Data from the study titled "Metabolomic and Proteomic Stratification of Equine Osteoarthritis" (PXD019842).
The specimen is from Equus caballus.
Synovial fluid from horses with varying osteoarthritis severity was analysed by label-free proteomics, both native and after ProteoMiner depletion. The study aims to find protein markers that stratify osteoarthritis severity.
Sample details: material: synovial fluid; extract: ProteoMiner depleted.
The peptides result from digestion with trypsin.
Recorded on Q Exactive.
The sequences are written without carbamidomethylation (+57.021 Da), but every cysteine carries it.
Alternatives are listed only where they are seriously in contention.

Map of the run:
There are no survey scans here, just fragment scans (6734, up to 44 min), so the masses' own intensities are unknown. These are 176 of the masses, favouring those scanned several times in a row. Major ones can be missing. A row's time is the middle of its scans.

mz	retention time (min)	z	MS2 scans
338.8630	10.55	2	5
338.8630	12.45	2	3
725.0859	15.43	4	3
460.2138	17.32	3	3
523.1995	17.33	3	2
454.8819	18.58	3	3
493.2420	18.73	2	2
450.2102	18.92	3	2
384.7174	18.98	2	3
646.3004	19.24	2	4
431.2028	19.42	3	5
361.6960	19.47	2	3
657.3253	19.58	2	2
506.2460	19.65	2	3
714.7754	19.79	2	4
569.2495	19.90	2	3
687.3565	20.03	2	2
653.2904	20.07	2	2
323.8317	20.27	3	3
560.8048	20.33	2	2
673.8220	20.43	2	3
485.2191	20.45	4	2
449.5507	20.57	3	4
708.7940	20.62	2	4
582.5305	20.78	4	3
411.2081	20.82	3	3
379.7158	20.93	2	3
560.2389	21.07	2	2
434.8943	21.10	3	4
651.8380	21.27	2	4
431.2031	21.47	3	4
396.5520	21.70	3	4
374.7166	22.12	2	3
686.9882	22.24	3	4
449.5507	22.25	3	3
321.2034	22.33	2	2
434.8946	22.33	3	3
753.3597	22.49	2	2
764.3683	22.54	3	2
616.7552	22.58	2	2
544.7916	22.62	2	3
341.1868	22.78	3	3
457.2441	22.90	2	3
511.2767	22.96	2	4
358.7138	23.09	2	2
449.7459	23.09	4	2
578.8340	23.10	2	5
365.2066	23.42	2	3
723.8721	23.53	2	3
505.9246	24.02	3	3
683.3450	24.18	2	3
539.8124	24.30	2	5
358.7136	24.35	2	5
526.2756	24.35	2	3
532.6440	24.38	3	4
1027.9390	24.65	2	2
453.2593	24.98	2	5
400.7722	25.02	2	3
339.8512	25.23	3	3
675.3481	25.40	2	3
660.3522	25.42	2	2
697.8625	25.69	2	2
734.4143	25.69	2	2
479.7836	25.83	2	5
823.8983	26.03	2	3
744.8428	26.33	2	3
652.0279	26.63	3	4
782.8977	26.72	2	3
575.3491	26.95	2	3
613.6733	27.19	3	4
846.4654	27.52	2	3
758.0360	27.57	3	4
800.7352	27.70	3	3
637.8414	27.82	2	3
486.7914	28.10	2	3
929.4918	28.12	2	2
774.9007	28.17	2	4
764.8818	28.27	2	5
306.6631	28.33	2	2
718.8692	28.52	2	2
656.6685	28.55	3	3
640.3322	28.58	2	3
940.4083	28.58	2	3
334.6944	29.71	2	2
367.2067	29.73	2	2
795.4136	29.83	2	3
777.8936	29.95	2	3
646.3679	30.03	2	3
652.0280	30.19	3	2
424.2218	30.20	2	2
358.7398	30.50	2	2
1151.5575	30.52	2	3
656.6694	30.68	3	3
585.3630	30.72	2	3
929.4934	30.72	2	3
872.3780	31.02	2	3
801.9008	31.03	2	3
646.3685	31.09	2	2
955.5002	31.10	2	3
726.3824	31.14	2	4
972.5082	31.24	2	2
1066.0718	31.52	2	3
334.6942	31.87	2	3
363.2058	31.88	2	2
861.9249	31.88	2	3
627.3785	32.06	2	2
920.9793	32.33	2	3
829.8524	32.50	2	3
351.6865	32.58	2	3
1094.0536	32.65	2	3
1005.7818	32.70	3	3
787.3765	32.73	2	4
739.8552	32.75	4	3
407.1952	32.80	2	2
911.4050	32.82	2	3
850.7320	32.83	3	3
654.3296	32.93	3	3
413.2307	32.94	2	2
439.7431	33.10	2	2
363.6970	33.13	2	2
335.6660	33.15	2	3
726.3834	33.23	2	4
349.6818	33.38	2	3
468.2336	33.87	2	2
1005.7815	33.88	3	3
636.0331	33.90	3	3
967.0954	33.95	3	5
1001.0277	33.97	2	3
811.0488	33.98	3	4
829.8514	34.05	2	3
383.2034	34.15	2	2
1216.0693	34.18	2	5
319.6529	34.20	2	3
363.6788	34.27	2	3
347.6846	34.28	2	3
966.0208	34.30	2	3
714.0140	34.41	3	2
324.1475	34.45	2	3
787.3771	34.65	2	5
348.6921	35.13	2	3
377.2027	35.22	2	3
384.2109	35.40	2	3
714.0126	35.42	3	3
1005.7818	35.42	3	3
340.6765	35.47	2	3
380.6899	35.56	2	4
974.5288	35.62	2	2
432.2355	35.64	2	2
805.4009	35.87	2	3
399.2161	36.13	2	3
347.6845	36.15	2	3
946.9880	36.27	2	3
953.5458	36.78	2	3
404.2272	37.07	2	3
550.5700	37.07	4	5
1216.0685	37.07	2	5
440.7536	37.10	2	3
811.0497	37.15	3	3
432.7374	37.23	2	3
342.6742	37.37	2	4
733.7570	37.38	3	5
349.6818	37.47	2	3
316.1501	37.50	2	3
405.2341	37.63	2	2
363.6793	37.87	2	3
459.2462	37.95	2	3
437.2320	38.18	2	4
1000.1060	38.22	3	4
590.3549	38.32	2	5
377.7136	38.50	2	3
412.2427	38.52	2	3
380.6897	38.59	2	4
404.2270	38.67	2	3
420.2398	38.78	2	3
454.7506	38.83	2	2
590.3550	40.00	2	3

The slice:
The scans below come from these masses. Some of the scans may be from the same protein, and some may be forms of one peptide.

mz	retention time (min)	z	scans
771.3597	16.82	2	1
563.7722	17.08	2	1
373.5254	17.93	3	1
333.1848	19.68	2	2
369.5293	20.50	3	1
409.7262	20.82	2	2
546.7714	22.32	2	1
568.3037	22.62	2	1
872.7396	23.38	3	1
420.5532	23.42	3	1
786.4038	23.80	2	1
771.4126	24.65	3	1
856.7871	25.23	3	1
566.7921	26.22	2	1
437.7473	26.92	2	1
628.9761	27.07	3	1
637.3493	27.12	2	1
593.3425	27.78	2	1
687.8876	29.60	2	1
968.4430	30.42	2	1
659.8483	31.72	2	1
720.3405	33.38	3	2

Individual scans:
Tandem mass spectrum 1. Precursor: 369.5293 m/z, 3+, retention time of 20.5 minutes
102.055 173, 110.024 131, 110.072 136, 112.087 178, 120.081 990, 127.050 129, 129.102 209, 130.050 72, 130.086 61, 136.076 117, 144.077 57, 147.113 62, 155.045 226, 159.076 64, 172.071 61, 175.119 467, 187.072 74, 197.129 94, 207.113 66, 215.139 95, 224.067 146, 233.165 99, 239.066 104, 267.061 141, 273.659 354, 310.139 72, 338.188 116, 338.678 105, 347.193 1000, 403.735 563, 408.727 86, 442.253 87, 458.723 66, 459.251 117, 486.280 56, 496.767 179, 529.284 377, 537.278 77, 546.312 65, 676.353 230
Peaks accounted for: y(5)++ at 347.193, F immonium at 120.081, y(6)++ at 403.735, y(1) at 175.119, y(4)-NH3 at 529.284, y(4)++ at 273.659, y(5)-NH3 at 676.353, b(2)-NH3 at 155.045, y(8)++ at 496.767, R-NH3 immonium at 112.087, E immonium at 102.055, y(7)-H2O++ at 459.251, y(5)-H2O++ at 338.188, y(5)-NH3++ at 338.678, y(3)-NH3 at 442.253, int. GE at 187.072, y(4) at 546.312, int. GE-CO at 159.076, b(2) at 172.071, a(2) at 144.077
Ranked matches:
1. NGEIFSQRR - almost certain, 99%

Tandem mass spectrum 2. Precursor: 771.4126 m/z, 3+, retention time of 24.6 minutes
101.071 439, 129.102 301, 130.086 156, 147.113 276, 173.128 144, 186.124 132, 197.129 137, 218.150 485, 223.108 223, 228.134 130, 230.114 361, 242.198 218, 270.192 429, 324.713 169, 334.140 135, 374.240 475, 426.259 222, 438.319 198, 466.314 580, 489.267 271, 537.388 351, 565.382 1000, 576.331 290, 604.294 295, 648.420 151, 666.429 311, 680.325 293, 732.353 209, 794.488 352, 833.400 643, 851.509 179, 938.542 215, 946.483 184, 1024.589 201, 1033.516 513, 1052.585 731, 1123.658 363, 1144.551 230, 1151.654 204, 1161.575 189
Peaks accounted for: b(5) at 565.382, b(10) at 1052.585, y(8) at 833.400, b(4) at 466.314, y(10) at 1033.516, y(2) at 218.150, y(4) at 374.240, Q immonium at 101.071, b(2) at 270.192, a(11) at 1123.658, int. TQ at 230.114, b(7) at 794.488, a(5) at 537.388, b(6) at 666.429, y(1)-H2O at 129.102, y(6) at 604.294, b(11)++ at 576.331, y(1) at 147.113, y(5) at 489.267, y(11)-NH3 at 1144.551, b(8)++ at 426.259, a(2) at 242.198, b(9) at 938.542, y(7) at 732.353, b(11) at 1151.654, a(10) at 1024.589, a(4) at 438.319, y(11) at 1161.575, y(9) at 946.483, b(8) at 851.509, b(6)-H2O++ at 324.713, y(1)-NH3 at 130.086, b(6)-H2O at 648.420, int. PV at 197.129, int. VQ at 228.134
Ranked matches:
1. RIPVVTQGSNVQSLTQDDGVAK - almost certain, 99%

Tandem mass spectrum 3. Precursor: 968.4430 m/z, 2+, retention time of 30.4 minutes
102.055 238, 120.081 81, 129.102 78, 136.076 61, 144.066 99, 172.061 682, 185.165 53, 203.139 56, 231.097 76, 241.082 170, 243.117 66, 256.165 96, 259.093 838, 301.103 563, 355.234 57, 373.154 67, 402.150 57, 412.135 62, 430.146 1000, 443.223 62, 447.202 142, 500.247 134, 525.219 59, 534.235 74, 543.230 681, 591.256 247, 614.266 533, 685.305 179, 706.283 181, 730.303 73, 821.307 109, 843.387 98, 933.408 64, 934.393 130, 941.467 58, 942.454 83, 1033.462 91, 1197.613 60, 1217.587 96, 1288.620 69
Peaks accounted for: -
Ranked matches: no reliable match

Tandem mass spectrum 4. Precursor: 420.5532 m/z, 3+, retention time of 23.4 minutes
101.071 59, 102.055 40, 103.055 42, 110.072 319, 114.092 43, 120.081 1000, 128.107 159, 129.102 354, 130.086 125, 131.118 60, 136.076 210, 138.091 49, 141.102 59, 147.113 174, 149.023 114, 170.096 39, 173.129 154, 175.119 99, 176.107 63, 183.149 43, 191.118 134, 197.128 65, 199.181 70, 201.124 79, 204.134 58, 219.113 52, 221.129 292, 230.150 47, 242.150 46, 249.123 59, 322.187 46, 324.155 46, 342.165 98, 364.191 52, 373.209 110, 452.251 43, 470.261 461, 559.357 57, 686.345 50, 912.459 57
Peaks accounted for: F immonium at 120.081, y(4) at 470.261, y(1)-H2O at 129.102, H immonium at 110.072, int. TF-CO at 221.129, y(1) at 147.113, a(2) at 173.129, int. FA-CO at 191.118, y(1)-NH3 at 130.086, y(3) at 373.209, b(2) at 201.124, int. TF at 249.123, y(8) at 912.459, int. FA at 219.113, int. PPE at 324.155, y(4)-H2O at 452.251, E immonium at 102.055
Ranked matches:
1. VTFAFSHPPEK - almost certain, 99%

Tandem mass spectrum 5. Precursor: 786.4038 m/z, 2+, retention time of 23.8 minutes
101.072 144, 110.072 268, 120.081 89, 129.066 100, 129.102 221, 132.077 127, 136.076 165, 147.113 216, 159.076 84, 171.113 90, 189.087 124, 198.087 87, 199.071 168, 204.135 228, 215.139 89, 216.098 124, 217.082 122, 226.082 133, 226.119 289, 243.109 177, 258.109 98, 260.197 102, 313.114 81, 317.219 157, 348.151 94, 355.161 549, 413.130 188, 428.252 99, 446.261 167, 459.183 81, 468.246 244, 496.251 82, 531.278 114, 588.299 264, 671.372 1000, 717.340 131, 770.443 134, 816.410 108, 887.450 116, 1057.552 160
Peaks accounted for: y(6) at 671.372, int. PQE at 355.161, int. PQEI at 468.246, y(2) at 204.135, y(1)-H2O at 129.102, y(1) at 147.113, b(2)-H2O at 199.071, y(4) at 446.261, y(3) at 317.219, Q immonium at 101.072, y(7) at 770.443, a(2) at 189.087, b(2) at 217.082, y(4)-H2O at 428.252, b(3)-H2O at 313.114, b(4) at 459.183
Ranked matches:
1. DTNQETLVPQEIGK - almost certain, 99%

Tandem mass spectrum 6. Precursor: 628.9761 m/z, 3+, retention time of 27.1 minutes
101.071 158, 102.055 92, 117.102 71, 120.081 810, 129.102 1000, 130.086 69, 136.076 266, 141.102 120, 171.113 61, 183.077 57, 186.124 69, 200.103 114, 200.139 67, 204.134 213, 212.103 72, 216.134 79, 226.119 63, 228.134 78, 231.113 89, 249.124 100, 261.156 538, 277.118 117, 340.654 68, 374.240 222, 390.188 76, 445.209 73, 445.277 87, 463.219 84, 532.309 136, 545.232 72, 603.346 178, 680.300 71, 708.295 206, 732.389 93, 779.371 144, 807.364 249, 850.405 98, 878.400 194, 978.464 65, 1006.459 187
Peaks accounted for: -
Ranked matches: none found

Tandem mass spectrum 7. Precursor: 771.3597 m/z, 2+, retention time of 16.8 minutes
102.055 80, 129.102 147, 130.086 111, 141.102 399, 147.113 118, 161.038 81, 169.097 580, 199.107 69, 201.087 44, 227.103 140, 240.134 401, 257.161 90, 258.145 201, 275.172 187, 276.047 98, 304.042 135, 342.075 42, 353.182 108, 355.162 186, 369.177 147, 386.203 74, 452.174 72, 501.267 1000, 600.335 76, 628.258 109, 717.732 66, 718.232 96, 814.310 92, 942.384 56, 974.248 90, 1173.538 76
Peaks accounted for: y(4) at 501.267, b(2) at 169.097, b(3) at 240.134, a(2) at 141.102, y(2)-NH3 at 258.145, y(2) at 275.172, int. PEQ at 355.162, y(1)-H2O at 129.102, b(4) at 369.177, int. PE at 227.103, y(1) at 147.113, y(1)-NH3 at 130.086, b(7) at 628.258, y(2)-H2O at 257.161, E immonium at 102.055, y(11) at 1173.538, y(5) at 600.335, y(3)-H2O at 386.203, int. PE-CO at 199.107, b(10) at 942.384, int. AE at 201.087
Ranked matches:
1. PAAESGDGEQVPEQK - almost certain, 99%

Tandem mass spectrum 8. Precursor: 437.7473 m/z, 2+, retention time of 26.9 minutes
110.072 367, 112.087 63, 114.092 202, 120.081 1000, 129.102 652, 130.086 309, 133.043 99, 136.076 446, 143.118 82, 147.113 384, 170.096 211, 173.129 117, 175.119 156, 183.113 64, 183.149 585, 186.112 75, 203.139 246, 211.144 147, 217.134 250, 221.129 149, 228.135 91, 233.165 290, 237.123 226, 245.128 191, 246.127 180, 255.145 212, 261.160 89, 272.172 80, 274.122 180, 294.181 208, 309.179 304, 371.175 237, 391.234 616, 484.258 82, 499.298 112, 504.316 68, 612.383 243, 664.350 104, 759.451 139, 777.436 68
Peaks accounted for: F immonium at 120.081, y(1)-H2O at 129.102, y(3) at 391.234, a(2) at 183.149, y(1) at 147.113, y(1)-NH3 at 130.086, int. PF-CO at 217.134, b(3) at 371.175, y(2) at 294.181, int. PF at 245.128, int. IC at 274.122, int. IC-CO at 246.127, b(2) at 211.144, y(5) at 664.350, C(cam) immonium at 133.043, b(4) at 484.258, y(4) at 504.316, y(6) at 777.436
Ranked matches:
1. PICLPFK - almost certain, 99%

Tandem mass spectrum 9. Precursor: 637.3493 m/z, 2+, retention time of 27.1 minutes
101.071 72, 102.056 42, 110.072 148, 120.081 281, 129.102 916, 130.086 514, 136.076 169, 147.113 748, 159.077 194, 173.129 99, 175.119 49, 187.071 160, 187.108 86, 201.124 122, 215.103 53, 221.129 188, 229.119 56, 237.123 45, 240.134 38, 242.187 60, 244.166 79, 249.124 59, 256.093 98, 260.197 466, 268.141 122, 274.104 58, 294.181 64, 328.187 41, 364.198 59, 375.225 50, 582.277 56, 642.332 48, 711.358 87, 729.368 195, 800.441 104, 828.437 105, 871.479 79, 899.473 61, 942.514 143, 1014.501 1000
Peaks accounted for: b(10) at 1014.501, y(1)-H2O at 129.102, y(1) at 147.113, y(1)-NH3 at 130.086, y(2) at 260.197, F immonium at 120.081, b(7) at 729.368, int. AD-CO at 159.077, int. AD at 187.071, int. DI-CO at 201.124, b(2) at 268.141, b(8) at 828.437, a(8) at 800.441, b(7)-H2O at 711.358, int. SV at 187.108, a(9) at 871.479, Q immonium at 101.071, b(9) at 899.473, y(2)-H2O at 242.187, b(3)-NH3 at 364.198, int. DI at 229.119, y(3) at 375.225, b(6) at 642.332
Ranked matches:
1. (-17.03)-QRIFGGSVADIK - almost certain, 99%

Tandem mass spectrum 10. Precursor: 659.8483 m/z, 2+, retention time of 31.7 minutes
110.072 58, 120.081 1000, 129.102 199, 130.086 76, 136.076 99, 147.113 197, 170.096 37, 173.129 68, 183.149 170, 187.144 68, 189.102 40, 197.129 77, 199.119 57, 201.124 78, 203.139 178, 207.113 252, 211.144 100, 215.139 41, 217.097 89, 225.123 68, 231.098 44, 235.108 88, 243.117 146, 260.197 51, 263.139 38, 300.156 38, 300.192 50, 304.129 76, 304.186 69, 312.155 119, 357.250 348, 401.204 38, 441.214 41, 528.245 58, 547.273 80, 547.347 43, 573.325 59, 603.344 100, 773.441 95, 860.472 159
Peaks accounted for: F immonium at 120.081, y(3) at 357.250, b(2)-H2O at 207.113, y(1)-H2O at 129.102, y(1) at 147.113, int. PI-CO at 183.149, y(8) at 860.472, b(3) at 312.155, int. PI at 211.144, y(7) at 773.441, int. SF-H2O at 217.097, int. SF at 235.108, int. LS at 201.124, a(2) at 197.129, y(1)-NH3 at 130.086, int. LS-CO at 173.129, b(2) at 225.123, y(5) at 573.325, b(5)-H2O at 528.245, y(2) at 260.197, b(4)-H2O at 441.214
Ranked matches:
1. (-17.03)-QLSFSLSSEPIK - almost certain, 99%

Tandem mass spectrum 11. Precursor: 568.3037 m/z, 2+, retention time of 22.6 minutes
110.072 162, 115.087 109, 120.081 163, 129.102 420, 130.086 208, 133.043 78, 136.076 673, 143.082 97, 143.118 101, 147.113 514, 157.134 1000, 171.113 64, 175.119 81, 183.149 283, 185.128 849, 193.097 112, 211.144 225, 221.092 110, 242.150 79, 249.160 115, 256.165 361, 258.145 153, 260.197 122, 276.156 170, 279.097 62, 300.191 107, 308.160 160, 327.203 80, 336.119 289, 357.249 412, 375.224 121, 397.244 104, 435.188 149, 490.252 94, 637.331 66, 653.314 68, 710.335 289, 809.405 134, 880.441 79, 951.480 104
Peaks accounted for: a(2) at 157.134, b(2) at 185.128, Y immonium at 136.076, y(1) at 147.113, y(1)-H2O at 129.102, b(3) at 256.165, y(6) at 710.335, int. GYD at 336.119, y(1)-NH3 at 130.086, y(2) at 276.156, y(2)-H2O at 258.145, int. VGYD at 435.188, y(7) at 809.405, y(3) at 375.224, int. GY-CO at 193.097, int. GY at 221.092, int. AA-CO at 115.087, y(9) at 951.480, int. AV-CO at 143.118, int. AA at 143.082, y(4) at 490.252, b(4) at 327.203, y(8) at 880.441, int. AAV at 242.150, y(5) at 653.314, int. AV at 171.113, int. YD at 279.097
Ranked matches:
1. ALAAVGYDVEK - almost certain, 99%

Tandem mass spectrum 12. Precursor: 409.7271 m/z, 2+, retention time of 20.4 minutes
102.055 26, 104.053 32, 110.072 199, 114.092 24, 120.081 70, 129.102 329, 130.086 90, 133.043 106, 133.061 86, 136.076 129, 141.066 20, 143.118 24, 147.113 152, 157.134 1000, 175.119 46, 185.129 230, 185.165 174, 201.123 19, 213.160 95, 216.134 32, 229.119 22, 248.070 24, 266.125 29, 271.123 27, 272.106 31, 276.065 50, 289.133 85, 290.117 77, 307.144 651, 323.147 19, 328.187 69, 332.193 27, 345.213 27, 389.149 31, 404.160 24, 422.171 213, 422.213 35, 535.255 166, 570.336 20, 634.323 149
Peaks accounted for: a(2) at 157.134, y(2) at 307.144, y(1)-H2O at 129.102, b(2) at 185.129, y(3) at 422.171, int. IV-CO at 185.165, y(4) at 535.255, y(1) at 147.113, y(5) at 634.323, C(cam) immonium at 133.043, int. IV at 213.160, y(1)-NH3 at 130.086, y(2)-H2O at 289.133, y(2)-NH3 at 290.117, int. VLD at 328.187, int. DC at 276.065, int. LDC at 389.149, y(3)-H2O at 404.160, int. DC-CO at 248.070, int. LD at 229.119, int. LD-CO at 201.123
Ranked matches:
1. AIVLDCK - almost certain, 99%

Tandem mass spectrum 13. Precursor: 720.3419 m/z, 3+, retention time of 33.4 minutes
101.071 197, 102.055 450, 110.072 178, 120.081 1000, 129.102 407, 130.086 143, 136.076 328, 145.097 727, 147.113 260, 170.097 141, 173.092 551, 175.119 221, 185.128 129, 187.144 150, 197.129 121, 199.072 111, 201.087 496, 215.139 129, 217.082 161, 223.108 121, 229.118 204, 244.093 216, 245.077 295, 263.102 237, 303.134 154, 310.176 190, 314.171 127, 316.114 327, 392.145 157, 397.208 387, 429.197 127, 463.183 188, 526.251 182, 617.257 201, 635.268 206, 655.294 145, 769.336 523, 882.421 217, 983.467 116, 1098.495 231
Peaks accounted for: F immonium at 120.081, a(2) at 145.097, b(2) at 173.092, y(6) at 769.336, int. EA at 201.087, E immonium at 102.055, y(1)-H2O at 129.102, y(3) at 397.208, Y immonium at 136.076, int. DEA at 316.114, int. DE at 245.077, y(1) at 147.113, int. FD at 263.102, y(9) at 1098.495, y(7) at 882.421, int. NE at 244.093, b(6) at 635.268, int. LD at 229.118, b(6)-H2O at 617.257, y(2) at 310.176, int. AFDE at 463.183, y(4) at 526.251, int. DT at 217.082, int. FDE at 392.145, int. TL-CO at 187.144, y(5) at 655.294, y(1)-NH3 at 130.086, int. AI at 185.128, int. TL at 215.139, int. EAI at 314.171, int. DEAI at 429.197, int. TL-H2O at 197.129, y(8) at 983.467, int. DT-H2O at 199.072
Ranked matches:
1. TAFDEAIAELDTLNEESYK - almost certain, 99%

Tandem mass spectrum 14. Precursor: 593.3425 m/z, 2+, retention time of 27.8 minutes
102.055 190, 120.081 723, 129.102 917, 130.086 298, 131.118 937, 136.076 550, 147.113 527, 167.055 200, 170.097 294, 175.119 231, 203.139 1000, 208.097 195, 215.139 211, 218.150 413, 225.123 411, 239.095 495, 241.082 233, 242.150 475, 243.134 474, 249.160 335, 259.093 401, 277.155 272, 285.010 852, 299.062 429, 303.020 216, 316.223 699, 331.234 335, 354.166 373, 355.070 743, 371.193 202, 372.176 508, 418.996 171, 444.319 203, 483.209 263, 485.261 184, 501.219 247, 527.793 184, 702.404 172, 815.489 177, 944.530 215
Peaks accounted for: y(1)-H2O at 129.102, y(1) at 147.113, int. ELE at 372.176, b(2) at 242.150, y(2) at 218.150, b(2)-NH3 at 225.123, b(3)-NH3 at 354.166, y(3) at 331.234, y(1)-NH3 at 130.086, int. ELEE at 501.219, y(8) at 944.530, y(4) at 444.319, b(3) at 371.193, E immonium at 102.055, y(9)-H2O++ at 527.793, int. LEEL at 485.261, y(7) at 815.489, y(6) at 702.404
Ranked matches:
1. IQELEELLAK - almost certain, 99%

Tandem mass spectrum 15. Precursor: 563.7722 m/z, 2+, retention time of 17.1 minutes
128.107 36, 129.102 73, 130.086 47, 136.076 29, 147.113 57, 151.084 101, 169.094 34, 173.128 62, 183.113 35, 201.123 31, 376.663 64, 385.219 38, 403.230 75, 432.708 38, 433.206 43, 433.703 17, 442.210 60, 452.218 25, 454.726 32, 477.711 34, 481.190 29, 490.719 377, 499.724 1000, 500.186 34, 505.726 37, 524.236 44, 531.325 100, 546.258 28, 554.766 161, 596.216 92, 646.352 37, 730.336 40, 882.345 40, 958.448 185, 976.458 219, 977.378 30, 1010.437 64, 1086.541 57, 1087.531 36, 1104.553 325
Peaks accounted for: b(8)++ at 490.719, p-H2O++ at 554.766, y(4) at 531.325, b(5) at 596.216, y(1)-H2O at 129.102, b(6)++ at 376.663, y(8)-NH3 at 1010.437, a(2) at 173.128, y(1) at 147.113, y(1)-NH3 at 130.086, b(7)++ at 433.206, int. DRL at 385.219, y(5) at 646.352, y(8)-NH3++ at 505.726, b(2)-H2O at 183.113, b(2) at 201.123, b(4) at 481.190
Ranked matches:
1. VTEEDRLDK, carrying a sodium ion in place of a proton (+21.982 Da) at an undetermined site - highly likely, 90%

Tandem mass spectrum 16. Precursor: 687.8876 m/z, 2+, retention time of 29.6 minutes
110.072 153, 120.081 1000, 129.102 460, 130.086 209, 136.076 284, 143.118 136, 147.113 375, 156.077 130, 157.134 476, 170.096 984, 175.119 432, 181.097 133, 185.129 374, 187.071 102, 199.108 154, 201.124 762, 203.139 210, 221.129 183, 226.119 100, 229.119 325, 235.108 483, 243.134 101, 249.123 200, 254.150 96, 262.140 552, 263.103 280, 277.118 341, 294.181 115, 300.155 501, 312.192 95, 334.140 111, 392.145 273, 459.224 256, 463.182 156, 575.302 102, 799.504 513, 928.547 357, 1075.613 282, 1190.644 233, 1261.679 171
Peaks accounted for: F immonium at 120.081, y(7) at 799.504, b(3) at 300.155, a(2) at 157.134, y(1) at 175.119, b(2) at 185.129, y(8) at 928.547, y(9) at 1075.613, int. DFE at 392.145, y(10) at 1190.644, y(11) at 1261.679, int. ADFE at 463.182, int. LPT-H2O at 294.181, int. ADF at 334.140, int. LPT at 312.192
Ranked matches:
1. IADFELPTITVR - almost certain, 99%

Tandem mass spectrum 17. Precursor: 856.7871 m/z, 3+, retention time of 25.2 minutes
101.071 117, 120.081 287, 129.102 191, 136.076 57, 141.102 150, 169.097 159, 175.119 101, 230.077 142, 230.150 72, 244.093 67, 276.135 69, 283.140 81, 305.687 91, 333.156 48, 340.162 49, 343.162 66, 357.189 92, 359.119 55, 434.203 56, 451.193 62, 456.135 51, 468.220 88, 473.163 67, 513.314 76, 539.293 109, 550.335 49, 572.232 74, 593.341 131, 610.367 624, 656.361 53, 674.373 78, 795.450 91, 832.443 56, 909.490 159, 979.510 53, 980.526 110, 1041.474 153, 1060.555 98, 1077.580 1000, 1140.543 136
Peaks accounted for: y(10) at 1077.580, y(5) at 610.367, F immonium at 120.081, y(8) at 909.490, int. PA at 169.097, int. PA-CO at 141.102, y(5)-NH3 at 593.341, Q immonium at 101.071, y(9) at 980.526, y(10)++ at 539.293, y(1) at 175.119, y(10)-NH3 at 1060.555, y(5)++ at 305.687, y(7) at 795.450, int. PANGQ at 468.220, int. PAN at 283.140, b(6) at 674.373, y(4) at 513.314, b(2) at 230.150, int. FQ at 276.135, int. QVD at 343.162, int. TGFQ at 434.203, b(8) at 832.443, b(6)-H2O at 656.361, b(9) at 979.510, int. PANG at 340.162, int. GFQ at 333.156
Ranked matches:
1. TKTETITGFQVDAVPANGQPPIQR - highly likely, 90%
Probable second peptide in the scan: DNENVVGEYSSELEK (2+), giving b(2) at 230.077, b(3) at 359.119, b(4) at 473.163, b(5) at 572.232, y(9) at 1041.474, y(10) at 1140.543

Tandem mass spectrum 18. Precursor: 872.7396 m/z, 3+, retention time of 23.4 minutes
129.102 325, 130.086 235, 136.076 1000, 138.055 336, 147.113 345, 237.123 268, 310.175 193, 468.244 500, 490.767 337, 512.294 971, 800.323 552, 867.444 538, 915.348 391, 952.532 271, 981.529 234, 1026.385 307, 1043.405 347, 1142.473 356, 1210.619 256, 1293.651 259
Peaks accounted for: Y immonium at 136.076, b(5) at 512.294, y(7) at 800.323, b(9) at 867.444, y(4) at 468.244, y(8) at 915.348, y(10) at 1142.473, y(9) at 1043.405, y(1) at 147.113, b(10)++ at 490.767, y(1)-H2O at 129.102, y(9)-NH3 at 1026.385, b(13)-H2O at 1293.651, b(12) at 1210.619, y(1)-NH3 at 130.086, y(2) at 310.175
Ranked matches:
1. ARVANPSGNLTETYVQDCGDGTYK - highly likely, 90%

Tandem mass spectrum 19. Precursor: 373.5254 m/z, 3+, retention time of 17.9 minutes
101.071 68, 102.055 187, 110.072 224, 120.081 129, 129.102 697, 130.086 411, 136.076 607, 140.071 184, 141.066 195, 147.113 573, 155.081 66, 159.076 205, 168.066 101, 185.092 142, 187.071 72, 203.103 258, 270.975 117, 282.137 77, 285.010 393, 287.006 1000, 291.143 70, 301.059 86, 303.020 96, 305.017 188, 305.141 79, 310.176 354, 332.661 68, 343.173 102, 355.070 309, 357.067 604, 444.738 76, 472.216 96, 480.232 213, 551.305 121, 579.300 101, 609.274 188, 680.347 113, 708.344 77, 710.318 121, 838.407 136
Peaks accounted for: y(1)-H2O at 129.102, Y immonium at 136.076, y(1) at 147.113, y(1)-NH3 at 130.086, y(2) at 310.176, a(2) at 203.103, H immonium at 110.072, int. ARDH at 480.232, E immonium at 102.055, b(6) at 710.318, int. ARD at 343.173, int. EARD at 472.216, y(7)++ at 444.738
Ranked matches:
1. TEARDHVYK - almost certain, 99%

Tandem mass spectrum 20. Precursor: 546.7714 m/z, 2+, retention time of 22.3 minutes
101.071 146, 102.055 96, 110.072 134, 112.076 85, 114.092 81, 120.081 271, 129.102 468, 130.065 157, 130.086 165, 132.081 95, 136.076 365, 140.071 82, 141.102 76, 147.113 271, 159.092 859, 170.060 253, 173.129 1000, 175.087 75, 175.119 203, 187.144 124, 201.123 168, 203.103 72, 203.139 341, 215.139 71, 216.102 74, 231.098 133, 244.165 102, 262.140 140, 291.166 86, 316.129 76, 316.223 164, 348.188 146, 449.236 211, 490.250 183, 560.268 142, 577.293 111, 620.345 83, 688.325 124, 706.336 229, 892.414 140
Peaks accounted for: a(2) at 173.129, W immonium at 159.092, y(1)-H2O at 129.102, y(1) at 147.113, y(7) at 706.336, y(5) at 449.236, b(2) at 201.123, y(1)-NH3 at 130.086, Q immonium at 101.071, y(4) at 348.188, y(6)-NH3 at 560.268, y(8) at 892.414, y(7)-H2O at 688.325, y(6) at 577.293, E immonium at 102.055, y(3) at 291.166, int. WE at 316.129
Ranked matches:
1. SLWEQTGGSK - almost certain, 99%

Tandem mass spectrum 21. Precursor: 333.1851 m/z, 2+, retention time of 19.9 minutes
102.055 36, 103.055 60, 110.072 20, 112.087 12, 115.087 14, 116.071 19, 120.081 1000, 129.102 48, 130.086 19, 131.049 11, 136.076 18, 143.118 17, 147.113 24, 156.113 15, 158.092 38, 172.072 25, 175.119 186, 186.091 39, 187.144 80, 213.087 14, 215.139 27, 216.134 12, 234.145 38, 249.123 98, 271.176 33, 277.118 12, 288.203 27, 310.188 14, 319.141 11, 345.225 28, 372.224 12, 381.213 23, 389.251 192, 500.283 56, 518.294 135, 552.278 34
Peaks accounted for: F immonium at 120.081, y(1)-H2O at 129.102, y(2) at 234.145, y(6) at 552.278, y(1) at 147.113, y(1)-NH3 at 130.086, a(2) at 143.118, y(2)-H2O at 216.134, int. GGFG at 319.141
Ranked matches:
1. LGGFGSK - about even, 50%

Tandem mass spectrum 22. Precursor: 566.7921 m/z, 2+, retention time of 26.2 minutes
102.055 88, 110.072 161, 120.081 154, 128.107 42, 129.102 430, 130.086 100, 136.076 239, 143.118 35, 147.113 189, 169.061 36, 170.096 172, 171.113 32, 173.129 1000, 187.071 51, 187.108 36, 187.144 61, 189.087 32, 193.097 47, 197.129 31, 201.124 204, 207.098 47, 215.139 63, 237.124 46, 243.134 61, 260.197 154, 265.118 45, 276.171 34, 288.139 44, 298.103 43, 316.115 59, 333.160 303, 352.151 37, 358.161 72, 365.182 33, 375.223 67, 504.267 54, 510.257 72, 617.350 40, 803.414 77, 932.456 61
Peaks accounted for: a(2) at 173.129, y(1)-H2O at 129.102, b(2) at 201.124, y(1) at 147.113, y(2) at 260.197, y(1)-NH3 at 130.086, E immonium at 102.055, y(7) at 803.414, int. LED at 358.161, y(3) at 375.223, int. LE-CO at 215.139, int. LE at 243.134, y(8) at 932.456, int. EGE at 316.115, y(4) at 504.267, int. EG at 187.071, int. EGE-H2O at 298.103, y(5) at 617.350, int. EG-H2O at 169.061, y(6)-NH3++ at 365.182
Ranked matches:
1. SLEGELEDLK - almost certain, 99%

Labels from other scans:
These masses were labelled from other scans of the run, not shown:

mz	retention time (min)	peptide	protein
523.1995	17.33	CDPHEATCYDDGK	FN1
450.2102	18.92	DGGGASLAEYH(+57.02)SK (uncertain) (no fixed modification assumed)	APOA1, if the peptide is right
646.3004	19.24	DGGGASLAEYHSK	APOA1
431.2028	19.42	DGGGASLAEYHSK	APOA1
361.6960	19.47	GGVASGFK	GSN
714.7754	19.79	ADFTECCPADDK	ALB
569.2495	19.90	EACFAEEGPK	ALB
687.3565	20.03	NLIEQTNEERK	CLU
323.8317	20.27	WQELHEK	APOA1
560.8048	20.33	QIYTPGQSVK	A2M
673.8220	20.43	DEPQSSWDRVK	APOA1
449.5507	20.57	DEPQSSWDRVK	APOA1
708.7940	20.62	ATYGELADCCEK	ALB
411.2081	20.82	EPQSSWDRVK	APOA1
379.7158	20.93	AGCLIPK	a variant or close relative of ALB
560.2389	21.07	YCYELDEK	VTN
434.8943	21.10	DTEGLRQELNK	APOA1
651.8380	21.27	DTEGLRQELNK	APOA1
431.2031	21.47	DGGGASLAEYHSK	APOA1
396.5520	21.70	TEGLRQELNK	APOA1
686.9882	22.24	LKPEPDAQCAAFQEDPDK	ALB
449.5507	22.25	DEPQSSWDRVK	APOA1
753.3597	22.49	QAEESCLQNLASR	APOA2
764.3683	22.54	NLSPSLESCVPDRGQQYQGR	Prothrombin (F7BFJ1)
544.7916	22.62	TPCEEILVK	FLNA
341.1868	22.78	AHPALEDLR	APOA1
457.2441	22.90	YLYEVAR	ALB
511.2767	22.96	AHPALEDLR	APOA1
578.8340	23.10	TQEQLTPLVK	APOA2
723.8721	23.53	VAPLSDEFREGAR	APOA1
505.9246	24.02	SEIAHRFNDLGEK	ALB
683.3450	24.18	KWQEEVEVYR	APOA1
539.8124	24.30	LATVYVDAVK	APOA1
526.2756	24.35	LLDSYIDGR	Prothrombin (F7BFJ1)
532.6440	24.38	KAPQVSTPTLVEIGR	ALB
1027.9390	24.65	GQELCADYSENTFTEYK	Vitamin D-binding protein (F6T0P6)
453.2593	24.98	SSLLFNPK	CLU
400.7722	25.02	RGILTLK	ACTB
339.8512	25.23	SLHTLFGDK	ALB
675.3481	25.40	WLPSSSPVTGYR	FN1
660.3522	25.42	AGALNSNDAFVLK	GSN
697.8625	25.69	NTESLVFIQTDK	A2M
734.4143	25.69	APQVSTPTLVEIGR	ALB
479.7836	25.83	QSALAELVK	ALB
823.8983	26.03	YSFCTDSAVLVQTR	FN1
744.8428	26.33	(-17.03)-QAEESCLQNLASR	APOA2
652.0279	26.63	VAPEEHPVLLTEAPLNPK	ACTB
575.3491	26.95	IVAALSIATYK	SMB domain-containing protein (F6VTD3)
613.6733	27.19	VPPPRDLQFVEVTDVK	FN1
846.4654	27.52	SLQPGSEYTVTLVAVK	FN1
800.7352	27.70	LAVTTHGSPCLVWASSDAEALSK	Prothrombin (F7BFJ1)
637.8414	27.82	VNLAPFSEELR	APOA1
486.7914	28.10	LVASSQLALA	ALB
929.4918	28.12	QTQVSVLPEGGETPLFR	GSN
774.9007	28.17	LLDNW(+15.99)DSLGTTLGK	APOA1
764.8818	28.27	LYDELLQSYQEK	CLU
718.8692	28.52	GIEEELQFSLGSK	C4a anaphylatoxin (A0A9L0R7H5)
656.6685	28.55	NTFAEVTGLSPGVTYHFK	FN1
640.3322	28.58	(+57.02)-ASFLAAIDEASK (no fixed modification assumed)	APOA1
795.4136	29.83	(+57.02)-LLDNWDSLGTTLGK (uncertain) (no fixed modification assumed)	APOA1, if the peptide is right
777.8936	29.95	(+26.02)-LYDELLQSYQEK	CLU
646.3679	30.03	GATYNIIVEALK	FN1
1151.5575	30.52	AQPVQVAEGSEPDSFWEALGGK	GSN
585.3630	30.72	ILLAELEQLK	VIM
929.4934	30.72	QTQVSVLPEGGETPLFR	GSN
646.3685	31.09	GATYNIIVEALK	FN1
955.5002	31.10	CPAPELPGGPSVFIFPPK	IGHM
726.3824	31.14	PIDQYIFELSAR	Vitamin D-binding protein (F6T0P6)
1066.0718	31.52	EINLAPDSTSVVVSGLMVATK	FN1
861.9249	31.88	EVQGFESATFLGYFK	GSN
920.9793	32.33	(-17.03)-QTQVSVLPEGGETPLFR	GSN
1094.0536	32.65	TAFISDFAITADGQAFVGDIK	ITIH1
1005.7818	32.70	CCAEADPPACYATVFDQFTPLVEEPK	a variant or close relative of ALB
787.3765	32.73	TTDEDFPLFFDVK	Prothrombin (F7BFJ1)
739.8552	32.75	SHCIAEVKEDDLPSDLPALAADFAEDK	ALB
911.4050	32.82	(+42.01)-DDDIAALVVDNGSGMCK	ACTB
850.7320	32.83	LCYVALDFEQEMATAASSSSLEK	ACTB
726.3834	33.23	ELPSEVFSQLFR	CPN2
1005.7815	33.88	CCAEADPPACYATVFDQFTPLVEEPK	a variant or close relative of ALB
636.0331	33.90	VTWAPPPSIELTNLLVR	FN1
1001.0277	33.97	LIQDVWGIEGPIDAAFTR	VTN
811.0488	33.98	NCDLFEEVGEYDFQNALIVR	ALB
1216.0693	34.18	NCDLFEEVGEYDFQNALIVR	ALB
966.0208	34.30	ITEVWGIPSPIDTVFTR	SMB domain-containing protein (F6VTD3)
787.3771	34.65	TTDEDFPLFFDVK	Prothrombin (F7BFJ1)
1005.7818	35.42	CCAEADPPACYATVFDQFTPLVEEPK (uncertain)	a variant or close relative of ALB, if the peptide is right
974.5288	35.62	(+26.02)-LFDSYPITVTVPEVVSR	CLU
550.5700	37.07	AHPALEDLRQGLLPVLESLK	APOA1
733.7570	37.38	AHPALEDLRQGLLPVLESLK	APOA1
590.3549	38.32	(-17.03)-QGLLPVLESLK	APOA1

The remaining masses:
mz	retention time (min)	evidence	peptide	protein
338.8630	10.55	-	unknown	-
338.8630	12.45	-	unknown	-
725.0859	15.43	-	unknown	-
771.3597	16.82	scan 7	PAAESGDGEQVPEQK	USP5
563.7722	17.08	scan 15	VTEEDRLDK with a sodium ion in place of a proton (+21.982 Da) (unlocalised)	Complement C3 (A0A9L0RG95)
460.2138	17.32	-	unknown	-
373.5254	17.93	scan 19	TEARDHVYK	C1S
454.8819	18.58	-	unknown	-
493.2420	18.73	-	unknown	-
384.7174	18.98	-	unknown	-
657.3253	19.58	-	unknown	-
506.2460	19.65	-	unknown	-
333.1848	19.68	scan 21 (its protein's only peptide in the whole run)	LGGFGSK (only a guess)	CHD4, if the peptide is right (rests on one peptide)
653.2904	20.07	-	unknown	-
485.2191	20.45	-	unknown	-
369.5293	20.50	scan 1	NGEIFSQRR	C4BPA
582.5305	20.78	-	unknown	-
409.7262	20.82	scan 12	AIVLDCK	C4BPA
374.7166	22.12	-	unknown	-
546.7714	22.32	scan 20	SLWEQTGGSK	LSP1
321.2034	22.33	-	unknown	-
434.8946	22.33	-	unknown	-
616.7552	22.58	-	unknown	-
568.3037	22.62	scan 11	ALAAVGYDVEK	H1-2
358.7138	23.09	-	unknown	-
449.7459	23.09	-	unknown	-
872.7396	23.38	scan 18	ARVANPSGNLTETYVQDCGDGTYK	FLNA
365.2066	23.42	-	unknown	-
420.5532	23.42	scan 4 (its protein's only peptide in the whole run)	VTFAFSHPPEK	ADGRE5 (rests on one peptide)
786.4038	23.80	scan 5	DTNQETLVPQEIGK	NIBAN1
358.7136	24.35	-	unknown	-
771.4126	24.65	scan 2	RIPVVTQGSNVQSLTQDDGVAK	Complement C3 (A0A9L0RG95)
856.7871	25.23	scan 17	TKTETITGFQVDAVPANGQPPIQR	FN1
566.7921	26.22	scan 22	SLEGELEDLK	LMNB1
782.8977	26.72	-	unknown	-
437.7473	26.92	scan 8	PICLPFK	KLKB1
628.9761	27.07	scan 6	unknown	-
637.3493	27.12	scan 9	(-17.03)-QRIFGGSVADIK	C1S
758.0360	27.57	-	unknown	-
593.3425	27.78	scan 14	IQELEELLAK	LMNB1
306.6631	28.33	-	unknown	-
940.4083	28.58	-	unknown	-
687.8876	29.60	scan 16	IADFELPTITVR	APOB
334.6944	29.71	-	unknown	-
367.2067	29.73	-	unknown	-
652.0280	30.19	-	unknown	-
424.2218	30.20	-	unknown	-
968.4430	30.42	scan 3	unknown	-
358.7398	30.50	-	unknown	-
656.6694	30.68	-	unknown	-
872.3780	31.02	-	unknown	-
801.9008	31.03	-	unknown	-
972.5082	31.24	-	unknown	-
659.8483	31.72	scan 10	(-17.03)-QLSFSLSSEPIK	A2M
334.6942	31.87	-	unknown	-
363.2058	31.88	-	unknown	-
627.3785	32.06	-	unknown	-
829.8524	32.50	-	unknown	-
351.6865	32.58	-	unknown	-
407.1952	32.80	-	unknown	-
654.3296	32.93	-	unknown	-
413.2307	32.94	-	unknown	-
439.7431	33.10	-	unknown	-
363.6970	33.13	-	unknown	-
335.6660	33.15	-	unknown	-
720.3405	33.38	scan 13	TAFDEAIAELDTLNEESYK	YWHAB
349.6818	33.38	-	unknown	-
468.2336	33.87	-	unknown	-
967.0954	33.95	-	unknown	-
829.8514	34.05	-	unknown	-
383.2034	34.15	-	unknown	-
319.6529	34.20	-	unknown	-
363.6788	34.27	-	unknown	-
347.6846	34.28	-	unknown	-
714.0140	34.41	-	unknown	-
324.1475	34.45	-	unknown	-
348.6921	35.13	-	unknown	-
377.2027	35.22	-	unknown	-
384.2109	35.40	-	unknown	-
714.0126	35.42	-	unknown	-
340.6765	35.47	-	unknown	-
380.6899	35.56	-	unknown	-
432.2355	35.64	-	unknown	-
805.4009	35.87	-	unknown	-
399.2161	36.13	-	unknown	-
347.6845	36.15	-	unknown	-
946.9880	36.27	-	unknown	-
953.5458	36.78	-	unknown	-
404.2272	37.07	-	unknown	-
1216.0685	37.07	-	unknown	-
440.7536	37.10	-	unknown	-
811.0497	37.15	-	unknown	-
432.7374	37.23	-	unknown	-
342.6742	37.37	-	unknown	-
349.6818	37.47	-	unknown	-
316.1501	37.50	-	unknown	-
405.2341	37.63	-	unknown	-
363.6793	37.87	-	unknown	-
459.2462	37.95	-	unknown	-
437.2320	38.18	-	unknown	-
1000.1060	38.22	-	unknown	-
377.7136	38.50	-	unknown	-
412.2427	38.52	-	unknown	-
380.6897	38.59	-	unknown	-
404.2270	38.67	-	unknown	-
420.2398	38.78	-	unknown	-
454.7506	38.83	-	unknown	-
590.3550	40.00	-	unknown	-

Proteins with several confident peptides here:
- Scans 1 and 12: 2 peptides of Complement component 4 binding protein alpha (C4BPA, A0A3Q2HVB6). These scans cover residues 380-386 and 492-500 of its 714 residues.
- Scans 2 and 15: 2 peptides of Complement C3 (C3, A0A9L0RG95). These scans cover residues 459-480 and 1600-1608 of its 1736 residues.
- Scans 9 and 19: 2 peptides of Complement C1s subcomponent (C1S, A0A9L0SXE9). These scans cover residues 457-468 and 594-602 of its 710 residues.
- Scans 14 and 22: 2 peptides of Lamin-B1 (LMNB1, F6UCU8). These scans cover residues 158-167 and 321-330 of its 586 residues.